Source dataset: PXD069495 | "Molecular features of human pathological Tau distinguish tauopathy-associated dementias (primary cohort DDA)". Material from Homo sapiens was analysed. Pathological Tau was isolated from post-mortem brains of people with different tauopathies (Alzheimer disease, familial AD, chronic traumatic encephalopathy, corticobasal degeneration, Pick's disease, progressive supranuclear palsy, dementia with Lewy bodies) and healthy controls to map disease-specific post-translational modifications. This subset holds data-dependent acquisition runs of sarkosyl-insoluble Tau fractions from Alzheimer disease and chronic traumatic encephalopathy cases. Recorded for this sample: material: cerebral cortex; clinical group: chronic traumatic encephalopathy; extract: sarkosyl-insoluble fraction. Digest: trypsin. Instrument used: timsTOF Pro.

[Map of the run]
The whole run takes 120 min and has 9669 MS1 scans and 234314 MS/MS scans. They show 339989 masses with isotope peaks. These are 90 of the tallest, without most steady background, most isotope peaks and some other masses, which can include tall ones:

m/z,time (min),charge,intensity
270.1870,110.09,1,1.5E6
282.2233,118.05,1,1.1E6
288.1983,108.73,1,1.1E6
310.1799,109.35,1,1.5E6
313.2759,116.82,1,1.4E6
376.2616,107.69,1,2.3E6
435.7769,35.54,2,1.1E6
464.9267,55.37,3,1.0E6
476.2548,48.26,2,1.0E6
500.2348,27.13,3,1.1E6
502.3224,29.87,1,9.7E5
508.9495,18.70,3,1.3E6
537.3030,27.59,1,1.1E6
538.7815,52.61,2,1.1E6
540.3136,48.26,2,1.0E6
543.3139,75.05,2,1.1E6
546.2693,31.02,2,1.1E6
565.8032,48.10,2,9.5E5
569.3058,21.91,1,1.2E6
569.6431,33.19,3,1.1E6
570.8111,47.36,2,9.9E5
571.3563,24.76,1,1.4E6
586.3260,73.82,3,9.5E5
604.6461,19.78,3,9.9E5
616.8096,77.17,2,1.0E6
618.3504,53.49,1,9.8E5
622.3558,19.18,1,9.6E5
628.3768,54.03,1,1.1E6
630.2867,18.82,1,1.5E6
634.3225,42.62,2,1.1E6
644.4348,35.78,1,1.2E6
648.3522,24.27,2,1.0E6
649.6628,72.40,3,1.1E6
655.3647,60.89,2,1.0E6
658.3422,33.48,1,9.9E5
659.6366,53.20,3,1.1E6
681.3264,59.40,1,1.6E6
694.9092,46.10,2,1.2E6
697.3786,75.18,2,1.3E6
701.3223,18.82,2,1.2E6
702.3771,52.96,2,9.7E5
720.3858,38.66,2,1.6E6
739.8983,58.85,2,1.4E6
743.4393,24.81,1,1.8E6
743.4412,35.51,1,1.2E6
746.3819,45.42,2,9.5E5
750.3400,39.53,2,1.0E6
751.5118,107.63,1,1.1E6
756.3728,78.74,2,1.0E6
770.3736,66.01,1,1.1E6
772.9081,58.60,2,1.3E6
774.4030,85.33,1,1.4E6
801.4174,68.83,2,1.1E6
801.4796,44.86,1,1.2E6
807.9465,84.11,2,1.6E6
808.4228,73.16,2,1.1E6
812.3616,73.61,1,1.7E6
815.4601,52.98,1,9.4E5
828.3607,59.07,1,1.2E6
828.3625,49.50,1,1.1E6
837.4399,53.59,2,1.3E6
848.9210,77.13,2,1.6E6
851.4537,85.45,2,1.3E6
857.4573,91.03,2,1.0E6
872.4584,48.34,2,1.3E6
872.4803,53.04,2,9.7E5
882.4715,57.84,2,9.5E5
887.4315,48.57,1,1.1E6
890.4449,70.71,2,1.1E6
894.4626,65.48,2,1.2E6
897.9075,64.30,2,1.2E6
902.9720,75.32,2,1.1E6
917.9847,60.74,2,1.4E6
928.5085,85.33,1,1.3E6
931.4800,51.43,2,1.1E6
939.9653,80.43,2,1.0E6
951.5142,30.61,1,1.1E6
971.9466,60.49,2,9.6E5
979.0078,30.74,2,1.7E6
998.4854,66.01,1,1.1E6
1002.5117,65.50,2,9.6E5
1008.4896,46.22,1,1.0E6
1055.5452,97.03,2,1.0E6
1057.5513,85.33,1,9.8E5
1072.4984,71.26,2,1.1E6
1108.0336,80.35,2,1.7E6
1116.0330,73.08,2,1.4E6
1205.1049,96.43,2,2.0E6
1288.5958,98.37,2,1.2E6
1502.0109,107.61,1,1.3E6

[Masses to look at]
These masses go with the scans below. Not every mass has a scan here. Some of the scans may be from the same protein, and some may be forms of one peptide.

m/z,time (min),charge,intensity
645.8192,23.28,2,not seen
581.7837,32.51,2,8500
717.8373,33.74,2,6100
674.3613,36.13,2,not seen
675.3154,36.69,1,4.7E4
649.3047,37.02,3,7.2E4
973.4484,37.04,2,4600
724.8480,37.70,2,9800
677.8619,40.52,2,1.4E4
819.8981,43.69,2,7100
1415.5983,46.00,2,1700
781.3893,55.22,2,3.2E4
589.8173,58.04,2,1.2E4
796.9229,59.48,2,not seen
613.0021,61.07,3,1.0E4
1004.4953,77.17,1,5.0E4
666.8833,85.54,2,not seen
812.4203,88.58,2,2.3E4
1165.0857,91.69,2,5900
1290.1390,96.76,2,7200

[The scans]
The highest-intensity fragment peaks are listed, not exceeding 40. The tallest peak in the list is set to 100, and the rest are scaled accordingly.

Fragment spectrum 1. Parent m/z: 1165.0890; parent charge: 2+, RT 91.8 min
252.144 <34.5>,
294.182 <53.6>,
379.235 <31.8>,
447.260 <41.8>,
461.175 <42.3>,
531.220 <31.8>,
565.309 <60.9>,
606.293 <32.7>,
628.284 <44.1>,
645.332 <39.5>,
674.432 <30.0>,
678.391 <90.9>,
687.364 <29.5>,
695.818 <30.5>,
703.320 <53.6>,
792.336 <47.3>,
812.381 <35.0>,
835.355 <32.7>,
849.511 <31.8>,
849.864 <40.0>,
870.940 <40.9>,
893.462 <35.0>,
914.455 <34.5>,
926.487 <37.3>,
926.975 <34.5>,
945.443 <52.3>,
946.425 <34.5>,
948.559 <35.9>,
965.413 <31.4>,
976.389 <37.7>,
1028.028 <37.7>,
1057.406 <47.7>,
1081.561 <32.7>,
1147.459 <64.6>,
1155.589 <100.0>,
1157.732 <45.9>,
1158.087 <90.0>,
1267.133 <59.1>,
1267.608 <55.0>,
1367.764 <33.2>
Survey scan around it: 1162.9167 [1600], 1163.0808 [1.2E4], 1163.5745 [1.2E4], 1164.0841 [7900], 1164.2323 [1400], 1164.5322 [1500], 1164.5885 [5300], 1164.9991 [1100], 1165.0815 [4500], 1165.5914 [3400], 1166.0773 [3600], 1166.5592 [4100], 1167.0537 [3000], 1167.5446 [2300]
Likeliest peptide: GLTWLM[Oxidation]EDTLQ[Deamidated]APTPLQIER (outside chance); alternatively GLTWLM[Oxidation]EDTLQAPTPLQ[Deamidated]IER (outside chance); alternatively C[Propionamide]PPSAGQTYSQRFFVPPTFK (outside chance)
Annotation (top candidate):
870.940  y15-H2O++
1367.764  y12

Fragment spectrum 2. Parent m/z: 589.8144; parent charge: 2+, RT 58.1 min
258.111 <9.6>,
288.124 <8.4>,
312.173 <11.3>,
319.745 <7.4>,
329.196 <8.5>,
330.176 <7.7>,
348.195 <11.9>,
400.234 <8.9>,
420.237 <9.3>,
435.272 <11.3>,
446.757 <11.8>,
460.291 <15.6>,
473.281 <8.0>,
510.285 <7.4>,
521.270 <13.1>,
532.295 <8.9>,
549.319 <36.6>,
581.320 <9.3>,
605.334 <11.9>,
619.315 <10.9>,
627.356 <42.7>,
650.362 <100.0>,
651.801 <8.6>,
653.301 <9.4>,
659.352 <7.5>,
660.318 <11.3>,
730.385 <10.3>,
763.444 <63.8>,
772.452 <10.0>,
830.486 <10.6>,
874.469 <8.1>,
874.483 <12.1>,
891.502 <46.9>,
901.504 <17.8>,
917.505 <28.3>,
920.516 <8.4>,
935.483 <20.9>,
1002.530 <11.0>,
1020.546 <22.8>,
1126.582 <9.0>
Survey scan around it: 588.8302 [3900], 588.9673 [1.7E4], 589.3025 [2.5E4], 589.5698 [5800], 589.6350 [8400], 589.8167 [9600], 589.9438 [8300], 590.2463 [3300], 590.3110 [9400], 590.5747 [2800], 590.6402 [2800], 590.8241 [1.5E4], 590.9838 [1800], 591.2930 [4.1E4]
Likeliest peptide: SAEQLTNFLR (secure)
Annotation:
258.111  int EQ
288.124  b3
435.272  y3
532.295  y4-NH3
549.319  y4
650.362  y5
763.444  y6
874.483  y7-NH3
891.502  y7
1002.530  y8-H2O
1020.546  y8

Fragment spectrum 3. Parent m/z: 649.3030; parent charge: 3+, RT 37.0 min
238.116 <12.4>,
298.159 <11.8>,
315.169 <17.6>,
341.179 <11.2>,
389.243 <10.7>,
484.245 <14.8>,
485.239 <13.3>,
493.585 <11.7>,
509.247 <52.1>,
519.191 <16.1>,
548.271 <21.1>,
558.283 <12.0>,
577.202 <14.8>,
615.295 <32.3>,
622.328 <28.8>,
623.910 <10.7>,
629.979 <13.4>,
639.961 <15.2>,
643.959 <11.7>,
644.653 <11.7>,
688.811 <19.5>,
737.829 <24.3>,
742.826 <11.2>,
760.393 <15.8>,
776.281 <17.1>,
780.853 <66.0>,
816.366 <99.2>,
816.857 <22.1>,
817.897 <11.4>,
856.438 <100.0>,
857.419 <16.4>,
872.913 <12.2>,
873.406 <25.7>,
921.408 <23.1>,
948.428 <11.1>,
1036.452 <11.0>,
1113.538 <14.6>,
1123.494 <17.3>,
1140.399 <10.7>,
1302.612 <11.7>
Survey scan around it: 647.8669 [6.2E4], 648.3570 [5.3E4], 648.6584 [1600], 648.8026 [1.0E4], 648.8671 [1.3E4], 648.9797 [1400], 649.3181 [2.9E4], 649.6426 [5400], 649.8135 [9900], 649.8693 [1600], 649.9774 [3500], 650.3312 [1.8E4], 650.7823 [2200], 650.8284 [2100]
Likeliest peptide: NSIASC[Propionamide]ADEQPHIGNYR (probable)
Annotation:
315.169  b3
484.245  y8-NH3++
509.247  y4
548.271  y9-H2O++
622.328  y5
780.853  y13++
816.366  y14++
856.438  y7
872.913  y15++
1113.538  y9

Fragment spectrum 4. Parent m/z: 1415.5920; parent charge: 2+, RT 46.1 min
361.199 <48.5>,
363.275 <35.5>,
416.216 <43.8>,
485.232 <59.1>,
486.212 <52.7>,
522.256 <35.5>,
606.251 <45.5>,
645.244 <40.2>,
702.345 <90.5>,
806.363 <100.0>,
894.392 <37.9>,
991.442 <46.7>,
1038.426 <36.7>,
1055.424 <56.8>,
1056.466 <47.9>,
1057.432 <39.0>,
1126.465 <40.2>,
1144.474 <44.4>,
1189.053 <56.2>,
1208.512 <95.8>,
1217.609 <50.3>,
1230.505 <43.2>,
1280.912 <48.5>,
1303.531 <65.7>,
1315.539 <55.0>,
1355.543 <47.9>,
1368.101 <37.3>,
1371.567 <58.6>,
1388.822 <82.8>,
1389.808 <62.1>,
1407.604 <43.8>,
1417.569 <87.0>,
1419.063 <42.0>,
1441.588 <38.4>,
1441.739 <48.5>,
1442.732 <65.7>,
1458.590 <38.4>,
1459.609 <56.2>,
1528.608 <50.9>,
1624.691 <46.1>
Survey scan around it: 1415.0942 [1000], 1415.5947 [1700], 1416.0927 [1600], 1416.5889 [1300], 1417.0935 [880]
Likeliest peptide: no confident match

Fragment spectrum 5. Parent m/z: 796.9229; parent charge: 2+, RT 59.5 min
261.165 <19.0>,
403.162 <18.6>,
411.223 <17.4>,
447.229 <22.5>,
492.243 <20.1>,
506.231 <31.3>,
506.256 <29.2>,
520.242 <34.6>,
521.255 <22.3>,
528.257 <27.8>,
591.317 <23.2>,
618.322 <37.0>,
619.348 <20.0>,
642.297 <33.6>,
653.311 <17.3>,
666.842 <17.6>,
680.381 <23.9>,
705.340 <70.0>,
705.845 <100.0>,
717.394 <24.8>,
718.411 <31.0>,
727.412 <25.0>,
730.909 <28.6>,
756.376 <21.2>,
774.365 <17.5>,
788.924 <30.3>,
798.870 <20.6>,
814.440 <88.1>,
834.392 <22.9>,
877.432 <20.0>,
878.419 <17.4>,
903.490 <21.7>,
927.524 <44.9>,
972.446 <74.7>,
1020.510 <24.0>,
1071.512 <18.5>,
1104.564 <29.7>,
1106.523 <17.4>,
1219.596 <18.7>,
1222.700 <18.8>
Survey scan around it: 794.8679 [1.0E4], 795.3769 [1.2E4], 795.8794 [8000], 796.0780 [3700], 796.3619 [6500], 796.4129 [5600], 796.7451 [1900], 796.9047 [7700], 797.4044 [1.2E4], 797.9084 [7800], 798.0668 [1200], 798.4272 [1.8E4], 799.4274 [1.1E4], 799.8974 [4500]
Likeliest peptide: FLIDSNGQVITTER (secure)
Annotation:
506.256  y4
619.348  y5
666.842  y12++
718.411  y6
903.490  y8
1104.564  y10
1219.596  y11

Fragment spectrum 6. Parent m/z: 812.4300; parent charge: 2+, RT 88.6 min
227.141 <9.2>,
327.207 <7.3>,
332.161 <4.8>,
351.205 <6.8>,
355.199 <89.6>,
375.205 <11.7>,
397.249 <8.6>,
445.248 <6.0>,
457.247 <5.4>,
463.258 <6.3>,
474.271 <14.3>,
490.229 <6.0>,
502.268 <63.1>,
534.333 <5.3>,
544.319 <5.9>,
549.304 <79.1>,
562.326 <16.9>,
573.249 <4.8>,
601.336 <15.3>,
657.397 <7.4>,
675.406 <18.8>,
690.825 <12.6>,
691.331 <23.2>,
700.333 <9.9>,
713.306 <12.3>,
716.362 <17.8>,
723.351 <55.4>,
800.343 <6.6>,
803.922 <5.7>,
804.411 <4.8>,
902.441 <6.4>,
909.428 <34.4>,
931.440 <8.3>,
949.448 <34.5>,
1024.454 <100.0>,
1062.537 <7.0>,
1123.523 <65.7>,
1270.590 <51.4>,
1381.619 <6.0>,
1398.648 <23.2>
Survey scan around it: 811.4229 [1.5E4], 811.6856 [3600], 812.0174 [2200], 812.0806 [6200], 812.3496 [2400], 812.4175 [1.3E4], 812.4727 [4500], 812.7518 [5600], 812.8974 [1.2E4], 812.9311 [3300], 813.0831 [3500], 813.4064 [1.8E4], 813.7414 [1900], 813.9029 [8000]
Likeliest peptide: VLTTFLPDSSVSGTSL (uncertain)
Annotation:
397.249  b4-H2O
544.319  b5-H2O
562.326  b5
657.397  b6-H2O
675.406  b6
803.922  precursor-NH3++
931.440  y10-H2O
949.448  y10
1062.537  y11

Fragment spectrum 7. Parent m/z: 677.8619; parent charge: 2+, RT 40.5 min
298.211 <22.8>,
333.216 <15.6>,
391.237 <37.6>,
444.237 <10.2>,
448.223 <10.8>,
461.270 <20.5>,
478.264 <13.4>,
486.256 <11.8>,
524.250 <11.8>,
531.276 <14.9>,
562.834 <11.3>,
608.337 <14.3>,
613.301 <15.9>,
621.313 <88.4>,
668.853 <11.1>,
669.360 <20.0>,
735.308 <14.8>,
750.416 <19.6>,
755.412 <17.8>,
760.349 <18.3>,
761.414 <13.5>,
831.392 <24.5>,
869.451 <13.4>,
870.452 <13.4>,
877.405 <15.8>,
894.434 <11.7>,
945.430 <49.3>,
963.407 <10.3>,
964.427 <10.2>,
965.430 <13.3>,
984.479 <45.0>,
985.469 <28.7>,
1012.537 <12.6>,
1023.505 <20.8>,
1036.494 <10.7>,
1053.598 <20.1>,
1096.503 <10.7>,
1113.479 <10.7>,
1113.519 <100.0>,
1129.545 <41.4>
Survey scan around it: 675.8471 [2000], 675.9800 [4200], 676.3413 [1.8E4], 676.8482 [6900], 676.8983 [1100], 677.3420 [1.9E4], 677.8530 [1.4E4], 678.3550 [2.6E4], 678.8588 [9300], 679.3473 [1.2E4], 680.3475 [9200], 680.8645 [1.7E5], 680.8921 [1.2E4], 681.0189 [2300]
Likeliest peptide: IKEDNFFQVSK (secure)
Annotation:
333.216  y3
461.270  y4
486.256  b4
608.337  y5
621.313  y10++
668.853  precursor-H2O++
755.412  y6
869.451  y7
870.452  y7 13C
877.405  b7-NH3
894.434  b7
984.479  y8
1096.503  y9-NH3
1113.519  y9
Likely co-fragmented peptide: LIAINANDPEASK, 2+, precursor 678.36. Ions: b3 298.211, y5 531.276, y7 760.349, y9 945.430, y11 1129.545

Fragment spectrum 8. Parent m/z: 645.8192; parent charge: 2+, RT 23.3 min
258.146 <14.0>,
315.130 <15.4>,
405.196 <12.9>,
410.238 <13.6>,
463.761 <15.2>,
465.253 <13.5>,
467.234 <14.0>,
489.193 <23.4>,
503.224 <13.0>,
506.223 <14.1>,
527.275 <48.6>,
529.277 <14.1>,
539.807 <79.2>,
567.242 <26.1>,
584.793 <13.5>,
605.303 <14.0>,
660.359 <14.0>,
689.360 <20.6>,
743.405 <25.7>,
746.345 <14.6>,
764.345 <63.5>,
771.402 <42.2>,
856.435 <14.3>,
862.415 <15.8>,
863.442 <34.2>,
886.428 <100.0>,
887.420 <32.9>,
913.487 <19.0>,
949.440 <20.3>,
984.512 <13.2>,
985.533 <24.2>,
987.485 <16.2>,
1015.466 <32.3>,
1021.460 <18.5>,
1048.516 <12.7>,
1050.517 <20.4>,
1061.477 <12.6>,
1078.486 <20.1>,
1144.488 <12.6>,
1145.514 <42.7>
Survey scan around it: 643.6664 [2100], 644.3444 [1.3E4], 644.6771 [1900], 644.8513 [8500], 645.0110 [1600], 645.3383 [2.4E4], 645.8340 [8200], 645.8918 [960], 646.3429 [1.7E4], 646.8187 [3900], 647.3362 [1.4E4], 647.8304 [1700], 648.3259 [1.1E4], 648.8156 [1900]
Likeliest peptide: C[Propionamide]RPVPFDEEK (probable)
Annotation:
258.146  y2-H2O
405.196  y3
527.275  b4
743.405  a6
746.345  y6-H2O
764.345  y6
771.402  b6
886.428  b7
1015.466  b8
1144.488  b9

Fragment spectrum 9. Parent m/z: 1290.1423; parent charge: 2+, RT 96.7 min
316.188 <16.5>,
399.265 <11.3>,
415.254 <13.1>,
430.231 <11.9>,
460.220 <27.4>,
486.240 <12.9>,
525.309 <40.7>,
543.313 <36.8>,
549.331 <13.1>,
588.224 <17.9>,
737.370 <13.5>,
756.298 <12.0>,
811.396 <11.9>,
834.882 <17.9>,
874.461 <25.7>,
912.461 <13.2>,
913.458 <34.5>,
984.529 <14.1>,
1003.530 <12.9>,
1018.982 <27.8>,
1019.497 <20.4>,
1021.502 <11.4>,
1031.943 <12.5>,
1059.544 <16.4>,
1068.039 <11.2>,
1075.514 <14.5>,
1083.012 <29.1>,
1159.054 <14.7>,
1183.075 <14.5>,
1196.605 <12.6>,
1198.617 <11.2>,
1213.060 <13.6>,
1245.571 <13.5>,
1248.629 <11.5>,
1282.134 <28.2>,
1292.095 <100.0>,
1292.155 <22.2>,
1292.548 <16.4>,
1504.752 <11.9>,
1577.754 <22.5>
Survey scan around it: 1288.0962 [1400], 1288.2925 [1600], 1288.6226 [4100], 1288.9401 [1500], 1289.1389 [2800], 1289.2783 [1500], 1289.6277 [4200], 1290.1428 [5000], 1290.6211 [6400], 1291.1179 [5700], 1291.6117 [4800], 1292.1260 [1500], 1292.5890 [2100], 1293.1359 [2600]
Likeliest peptide: TLTVQPAYQPEYLYTGGFDFLR (probable)
Annotation:
316.188  b3
415.254  b4
460.220  int QPAY
525.309  b5-H2O
543.313  b5
737.370  y6-NH3
811.396  y7
874.461  b8
912.461  y8
984.529  b9-H2O
1018.982  y17++
1075.514  y9
1083.012  y18++
1183.075  y20++
1504.752  b13
1577.754  y13

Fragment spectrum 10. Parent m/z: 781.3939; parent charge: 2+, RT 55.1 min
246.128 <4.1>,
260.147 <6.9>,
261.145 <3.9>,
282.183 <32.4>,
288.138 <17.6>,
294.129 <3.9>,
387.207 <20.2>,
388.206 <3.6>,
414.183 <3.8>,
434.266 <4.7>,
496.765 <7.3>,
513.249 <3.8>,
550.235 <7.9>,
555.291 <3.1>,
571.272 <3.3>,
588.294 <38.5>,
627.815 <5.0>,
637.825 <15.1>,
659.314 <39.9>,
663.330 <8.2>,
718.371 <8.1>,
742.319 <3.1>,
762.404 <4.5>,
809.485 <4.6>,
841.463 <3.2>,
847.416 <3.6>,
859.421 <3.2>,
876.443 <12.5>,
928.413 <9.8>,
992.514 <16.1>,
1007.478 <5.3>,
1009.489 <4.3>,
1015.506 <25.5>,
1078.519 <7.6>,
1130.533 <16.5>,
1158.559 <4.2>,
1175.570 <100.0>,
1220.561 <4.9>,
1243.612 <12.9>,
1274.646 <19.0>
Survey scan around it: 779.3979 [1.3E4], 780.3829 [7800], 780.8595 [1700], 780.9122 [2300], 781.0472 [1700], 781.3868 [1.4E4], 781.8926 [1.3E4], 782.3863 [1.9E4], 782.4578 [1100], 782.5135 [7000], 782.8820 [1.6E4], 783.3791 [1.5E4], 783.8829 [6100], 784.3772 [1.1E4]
Likeliest peptide: LC[Propionamide]VPAMNVNDSVTK (secure)
Annotation:
260.147  a2
288.138  b2
387.207  b3
414.183  int PAMN
434.266  y4
513.249  int PAMNV
555.291  b5
588.294  y11++
637.825  y12++
663.330  y6
762.404  y7
859.421  y8-NH3
876.443  y8
1007.478  y9
1078.519  y10
1158.559  y11-NH3
1175.570  y11
1274.646  y12

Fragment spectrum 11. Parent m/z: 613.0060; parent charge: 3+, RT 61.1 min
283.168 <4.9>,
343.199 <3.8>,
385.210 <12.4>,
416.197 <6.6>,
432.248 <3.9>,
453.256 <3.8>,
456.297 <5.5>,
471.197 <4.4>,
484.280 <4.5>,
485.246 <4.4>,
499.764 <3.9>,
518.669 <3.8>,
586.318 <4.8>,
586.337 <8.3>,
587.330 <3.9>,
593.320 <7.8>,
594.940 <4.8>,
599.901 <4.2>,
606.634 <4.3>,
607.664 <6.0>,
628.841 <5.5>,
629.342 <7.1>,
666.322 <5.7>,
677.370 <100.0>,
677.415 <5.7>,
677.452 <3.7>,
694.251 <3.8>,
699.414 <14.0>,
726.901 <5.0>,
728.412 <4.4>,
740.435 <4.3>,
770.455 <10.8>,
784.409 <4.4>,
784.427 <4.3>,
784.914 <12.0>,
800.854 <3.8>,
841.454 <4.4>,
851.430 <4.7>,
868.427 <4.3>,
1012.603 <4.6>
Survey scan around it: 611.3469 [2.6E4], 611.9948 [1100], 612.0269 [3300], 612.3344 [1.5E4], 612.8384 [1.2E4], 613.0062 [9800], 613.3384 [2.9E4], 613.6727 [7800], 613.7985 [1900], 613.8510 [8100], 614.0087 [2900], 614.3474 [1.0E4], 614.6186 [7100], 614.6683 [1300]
Likeliest peptide: GVLDVPAC[Propionamide]QIAIRPEGK (secure)
Annotation:
385.210  b4
416.197  int C[Propionamide]QI
484.280  b5
586.337  y5
593.320  y10++
628.841  y11++
629.342  y11++ 13C
677.370  y12++
699.414  y6
726.901  y13++
770.455  y7
784.409  y14++

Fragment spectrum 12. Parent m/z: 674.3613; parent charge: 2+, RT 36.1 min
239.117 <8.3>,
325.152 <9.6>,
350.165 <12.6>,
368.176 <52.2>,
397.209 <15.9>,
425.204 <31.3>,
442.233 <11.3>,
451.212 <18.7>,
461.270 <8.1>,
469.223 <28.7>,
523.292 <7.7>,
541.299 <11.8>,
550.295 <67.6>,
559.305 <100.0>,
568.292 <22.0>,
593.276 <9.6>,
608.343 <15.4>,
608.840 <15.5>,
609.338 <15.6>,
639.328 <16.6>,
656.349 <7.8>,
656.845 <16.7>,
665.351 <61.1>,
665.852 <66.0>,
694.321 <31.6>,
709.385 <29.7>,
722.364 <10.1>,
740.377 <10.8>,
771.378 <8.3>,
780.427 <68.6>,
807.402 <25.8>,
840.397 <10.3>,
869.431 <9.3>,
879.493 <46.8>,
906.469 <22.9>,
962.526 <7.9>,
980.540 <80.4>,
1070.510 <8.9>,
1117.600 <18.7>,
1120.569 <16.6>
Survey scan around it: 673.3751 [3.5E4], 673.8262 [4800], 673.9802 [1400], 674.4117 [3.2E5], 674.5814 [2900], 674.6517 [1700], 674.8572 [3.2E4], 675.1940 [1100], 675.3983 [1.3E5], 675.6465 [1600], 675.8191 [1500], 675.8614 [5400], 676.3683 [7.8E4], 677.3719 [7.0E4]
Likeliest peptide: QVDVVITC[Propionamide]TGNK (probable)
Annotation:
325.152  b3-H2O
425.204  b4-NH3
442.233  b4
523.292  b5-H2O
541.299  b5
593.276  y5
665.351  precursor-H2O++
665.852  precursor-H2O++ 13C
694.321  y6
807.402  y7
906.469  y8
1070.510  b10-NH3
1120.569  y10

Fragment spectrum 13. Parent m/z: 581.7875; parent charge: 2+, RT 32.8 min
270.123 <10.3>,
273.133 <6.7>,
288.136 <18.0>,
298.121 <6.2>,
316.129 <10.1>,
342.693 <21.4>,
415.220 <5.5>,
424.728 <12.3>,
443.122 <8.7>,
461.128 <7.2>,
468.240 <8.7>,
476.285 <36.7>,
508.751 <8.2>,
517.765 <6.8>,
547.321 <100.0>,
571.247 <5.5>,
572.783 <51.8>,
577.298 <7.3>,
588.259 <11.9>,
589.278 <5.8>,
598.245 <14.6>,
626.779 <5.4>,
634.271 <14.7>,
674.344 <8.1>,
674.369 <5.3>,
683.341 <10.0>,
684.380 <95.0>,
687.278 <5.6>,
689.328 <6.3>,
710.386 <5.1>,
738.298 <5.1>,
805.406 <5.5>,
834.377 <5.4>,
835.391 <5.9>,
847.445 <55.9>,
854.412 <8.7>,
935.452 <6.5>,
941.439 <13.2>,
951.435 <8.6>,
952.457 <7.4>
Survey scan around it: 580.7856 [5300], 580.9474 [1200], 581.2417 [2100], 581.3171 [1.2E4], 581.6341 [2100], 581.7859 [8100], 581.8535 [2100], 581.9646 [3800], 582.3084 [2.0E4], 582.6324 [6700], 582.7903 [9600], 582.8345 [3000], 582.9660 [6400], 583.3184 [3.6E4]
Likeliest peptide: EWYHASLTR (secure)
Annotation:
288.136  a2
298.121  b2-H2O
316.129  b2
342.693  y6++
415.220  y7-H2O++
476.285  y4
508.751  y8-NH3++
547.321  y5
572.783  precursor-H2O++
598.245  b4-H2O
684.380  y6
847.445  y7

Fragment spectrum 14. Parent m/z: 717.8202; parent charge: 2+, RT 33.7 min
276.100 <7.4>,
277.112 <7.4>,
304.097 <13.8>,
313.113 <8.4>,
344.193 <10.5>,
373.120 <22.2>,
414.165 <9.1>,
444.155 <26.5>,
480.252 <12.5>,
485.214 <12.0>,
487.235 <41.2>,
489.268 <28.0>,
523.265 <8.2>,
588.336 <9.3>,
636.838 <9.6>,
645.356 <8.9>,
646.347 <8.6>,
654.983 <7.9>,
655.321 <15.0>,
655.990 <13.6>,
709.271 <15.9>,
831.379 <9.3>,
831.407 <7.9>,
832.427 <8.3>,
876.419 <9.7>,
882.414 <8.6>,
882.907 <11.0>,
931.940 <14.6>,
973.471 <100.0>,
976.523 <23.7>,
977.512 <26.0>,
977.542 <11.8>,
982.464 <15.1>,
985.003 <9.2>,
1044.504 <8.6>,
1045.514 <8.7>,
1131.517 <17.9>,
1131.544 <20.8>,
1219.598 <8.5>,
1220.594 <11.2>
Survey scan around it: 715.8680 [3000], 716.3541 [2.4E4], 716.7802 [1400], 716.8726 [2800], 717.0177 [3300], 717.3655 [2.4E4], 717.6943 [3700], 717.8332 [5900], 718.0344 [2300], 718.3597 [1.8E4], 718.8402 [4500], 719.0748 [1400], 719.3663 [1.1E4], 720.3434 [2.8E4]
Likeliest peptide: C[Propionamide]ESAPGC[Propionamide]GVWQR (secure)
Annotation:
276.100  a2
304.097  b2
373.120  b3-H2O
444.155  b4-H2O
487.235  y8++
588.336  y4
645.356  y5
876.419  y7
973.471  y8
1044.504  y9
1045.514  y9 13C
1131.544  y10

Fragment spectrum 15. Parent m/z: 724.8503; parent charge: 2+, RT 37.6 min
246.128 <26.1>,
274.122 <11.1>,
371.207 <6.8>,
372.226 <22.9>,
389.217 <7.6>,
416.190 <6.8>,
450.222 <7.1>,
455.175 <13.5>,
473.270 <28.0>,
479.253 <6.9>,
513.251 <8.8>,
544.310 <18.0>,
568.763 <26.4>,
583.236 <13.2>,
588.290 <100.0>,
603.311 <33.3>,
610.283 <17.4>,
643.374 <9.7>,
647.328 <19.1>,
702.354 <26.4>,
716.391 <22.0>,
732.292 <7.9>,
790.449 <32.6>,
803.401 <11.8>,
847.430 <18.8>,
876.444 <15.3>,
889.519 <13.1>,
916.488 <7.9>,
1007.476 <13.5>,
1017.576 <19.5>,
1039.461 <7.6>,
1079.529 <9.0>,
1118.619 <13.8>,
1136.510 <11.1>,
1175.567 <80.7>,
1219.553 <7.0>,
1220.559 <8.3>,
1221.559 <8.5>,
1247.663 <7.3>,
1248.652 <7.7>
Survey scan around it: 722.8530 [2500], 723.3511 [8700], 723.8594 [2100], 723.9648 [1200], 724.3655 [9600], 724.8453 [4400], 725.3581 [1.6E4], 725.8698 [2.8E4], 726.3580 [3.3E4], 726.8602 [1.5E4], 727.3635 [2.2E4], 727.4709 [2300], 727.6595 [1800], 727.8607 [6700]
Compared with scan 10, the neutral mass is about 113.09 Da lighter. Recurring here: that scan's y8, y9, y11 and y11++. Moved by the same mass: that scan's b3 to 274.122 (b2 here).
Likeliest peptide: C[Propionamide]VPAMNVNDSVTK (favoured)
Annotation:
246.128  a2
274.122  b2
513.251  int PAMNV
588.290  y11++
876.444  y8
1007.476  y9
1175.567  y11

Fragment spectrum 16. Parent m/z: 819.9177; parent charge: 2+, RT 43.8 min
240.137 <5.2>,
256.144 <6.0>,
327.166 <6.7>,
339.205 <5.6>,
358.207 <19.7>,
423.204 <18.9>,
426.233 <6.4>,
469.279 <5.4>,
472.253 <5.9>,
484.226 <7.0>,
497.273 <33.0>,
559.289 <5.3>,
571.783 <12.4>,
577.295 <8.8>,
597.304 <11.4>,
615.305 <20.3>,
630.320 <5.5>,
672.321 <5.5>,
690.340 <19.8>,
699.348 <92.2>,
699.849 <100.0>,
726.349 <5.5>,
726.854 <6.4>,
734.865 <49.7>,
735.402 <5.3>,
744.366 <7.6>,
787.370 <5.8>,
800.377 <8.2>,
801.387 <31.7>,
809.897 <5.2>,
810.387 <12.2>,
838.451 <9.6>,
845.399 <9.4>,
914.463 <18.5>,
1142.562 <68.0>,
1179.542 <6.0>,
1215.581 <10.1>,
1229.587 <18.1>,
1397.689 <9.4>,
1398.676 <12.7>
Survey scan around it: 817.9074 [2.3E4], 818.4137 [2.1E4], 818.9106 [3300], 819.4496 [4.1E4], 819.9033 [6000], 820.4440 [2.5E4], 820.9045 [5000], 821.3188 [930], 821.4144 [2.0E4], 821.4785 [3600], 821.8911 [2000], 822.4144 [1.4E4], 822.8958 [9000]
Likeliest peptide: GIAPASPMLGNASNPNK (secure)
Annotation:
327.166  int APAS
339.205  b4
358.207  y3
469.279  a6
472.253  y4
484.226  int PASPM
497.273  b6
559.289  y5
571.783  y11++
597.304  int PASPML
615.305  y12++
630.320  y6
690.340  y14-H2O++
699.348  y14++
699.849  y14++ 13C
726.349  y7-H2O
734.865  y15++
744.366  y7
801.387  y8
838.451  b9
914.463  y9
1142.562  y11
1229.587  y12
1397.689  y14

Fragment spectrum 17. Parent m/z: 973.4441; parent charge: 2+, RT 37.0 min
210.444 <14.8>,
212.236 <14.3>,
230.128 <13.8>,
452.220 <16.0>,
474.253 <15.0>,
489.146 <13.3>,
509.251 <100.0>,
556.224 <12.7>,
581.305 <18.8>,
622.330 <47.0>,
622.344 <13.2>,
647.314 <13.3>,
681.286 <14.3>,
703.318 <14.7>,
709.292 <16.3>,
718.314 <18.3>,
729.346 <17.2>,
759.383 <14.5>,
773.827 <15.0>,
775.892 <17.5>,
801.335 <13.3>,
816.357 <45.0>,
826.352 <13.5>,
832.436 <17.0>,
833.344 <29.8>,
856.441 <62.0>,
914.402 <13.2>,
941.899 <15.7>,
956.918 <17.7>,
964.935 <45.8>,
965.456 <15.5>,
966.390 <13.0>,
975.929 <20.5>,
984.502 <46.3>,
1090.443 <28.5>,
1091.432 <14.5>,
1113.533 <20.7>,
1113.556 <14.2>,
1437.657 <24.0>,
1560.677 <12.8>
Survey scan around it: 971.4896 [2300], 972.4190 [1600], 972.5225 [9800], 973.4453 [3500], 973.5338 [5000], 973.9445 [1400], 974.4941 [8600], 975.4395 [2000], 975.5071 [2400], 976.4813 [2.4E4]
The same neutral mass as scan 3, in a different charge state and at about the same time. Recurring here: that scan's y4, y5, y7, y9 and y14++.
Likeliest peptide: NSIASC[Propionamide]ADEQPHIGNYR (secure)
Annotation:
452.220  y3
509.251  y4
622.330  y5
718.314  b7
759.383  y6
816.357  y14++
833.344  b8
856.441  y7
964.935  precursor-NH3++
984.502  y8
1090.443  b10
1113.533  y9
1437.657  b13
1560.677  y13

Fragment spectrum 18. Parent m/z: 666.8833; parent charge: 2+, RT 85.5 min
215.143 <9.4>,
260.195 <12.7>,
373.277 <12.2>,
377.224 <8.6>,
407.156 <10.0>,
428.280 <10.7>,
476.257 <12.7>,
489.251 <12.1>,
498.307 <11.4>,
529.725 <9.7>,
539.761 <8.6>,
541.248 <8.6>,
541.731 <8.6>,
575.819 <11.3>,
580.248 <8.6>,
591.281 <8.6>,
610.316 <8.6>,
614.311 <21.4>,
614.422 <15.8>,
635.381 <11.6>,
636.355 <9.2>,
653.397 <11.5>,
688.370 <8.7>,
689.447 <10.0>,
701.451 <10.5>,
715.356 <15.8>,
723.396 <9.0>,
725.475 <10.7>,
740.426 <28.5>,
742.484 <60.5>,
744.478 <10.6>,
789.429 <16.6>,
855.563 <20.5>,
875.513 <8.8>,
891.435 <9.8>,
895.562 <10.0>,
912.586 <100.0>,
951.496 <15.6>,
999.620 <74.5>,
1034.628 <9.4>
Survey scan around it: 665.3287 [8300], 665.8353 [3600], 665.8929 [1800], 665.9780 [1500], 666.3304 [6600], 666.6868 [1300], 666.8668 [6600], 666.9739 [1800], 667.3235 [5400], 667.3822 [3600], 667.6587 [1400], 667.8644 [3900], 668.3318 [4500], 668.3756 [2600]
Likeliest peptide: ADFSGLQQLLLK (secure)
Annotation:
260.195  y2
373.277  y3
407.156  int DFSG
428.280  y7++
591.281  b6
614.422  y5
742.484  y6
855.563  y7
895.562  y8-NH3
912.586  y8
999.620  y9

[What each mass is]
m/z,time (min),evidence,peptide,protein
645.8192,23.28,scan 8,C[Propionamide]RPVPFDEEK,PLCG1
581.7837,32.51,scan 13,EWYHASLTR,PLCG1
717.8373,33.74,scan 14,C[Propionamide]ESAPGC[Propionamide]GVWQR,CANX
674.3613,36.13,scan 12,QVDVVITC[Propionamide]TGNK,AHCYL1
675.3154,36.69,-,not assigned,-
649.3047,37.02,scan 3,NSIASC[Propionamide]ADEQPHIGNYR,MARK3
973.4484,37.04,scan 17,NSIASC[Propionamide]ADEQPHIGNYR,MARK3
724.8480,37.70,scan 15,C[Propionamide]VPAMNVNDSVTK (uncertain),"AHCYL1 (or a close relative), if the peptide is right"
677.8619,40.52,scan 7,IKEDNFFQVSK,RFK
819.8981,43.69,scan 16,GIAPASPMLGNASNPNK,MARK3
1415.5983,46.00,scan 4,not assigned,-
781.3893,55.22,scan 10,LC[Propionamide]VPAMNVNDSVTK,AHCYL1 (or a close relative)
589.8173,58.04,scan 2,SAEQLTNFLR,FRY
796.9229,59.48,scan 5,FLIDSNGQVITTER,FAT3
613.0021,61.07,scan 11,GVLDVPAC[Propionamide]QIAIRPEGK,PLCG1
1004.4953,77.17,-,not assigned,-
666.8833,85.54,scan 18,ADFSGLQQLLLK,FRY
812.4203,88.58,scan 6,VLTTFLPDSSVSGTSL (uncertain),"FRY, if the peptide is right"
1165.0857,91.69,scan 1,GLTWLM[Oxidation]EDTLQ[Deamidated]APTPLQIER (only a guess),"PLCG1, if the peptide is right"
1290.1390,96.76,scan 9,TLTVQPAYQPEYLYTGGFDFLR,FRY

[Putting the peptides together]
- Scans 2, 9 and 18: 3 peptides of Protein furry homolog (FRY, Q5TBA9). These scans cover residues 1721-1742, 1822-1831 and 2095-2106 of its 3013 residues. Scan 6 may belong here too.
- Scans 3, 16 and 17: 2 peptides of MAP/microtubule affinity-regulating kinase 3 (MARK3, P27448). These scans cover residues 41-57 and 464-480 of its 753 residues.
- Scans 8, 11 and 13: 3 peptides of 1-phosphatidylinositol 4,5-bisphosphate phosphodiesterase gamma-1 (PLCG1, P19174). These scans cover residues 667-675, 874-890 and 960-969 of its 1290 residues. Scan 1 may belong here too.
- Scans 10 and 12: 2 peptides of S-adenosylhomocysteine hydrolase-like protein 1 (AHCYL1, O43865). These scans cover residues 271-284 and 366-377 of its 530 residues. 1 of the peptides could also come from a close relative. Scan 15 may belong here too.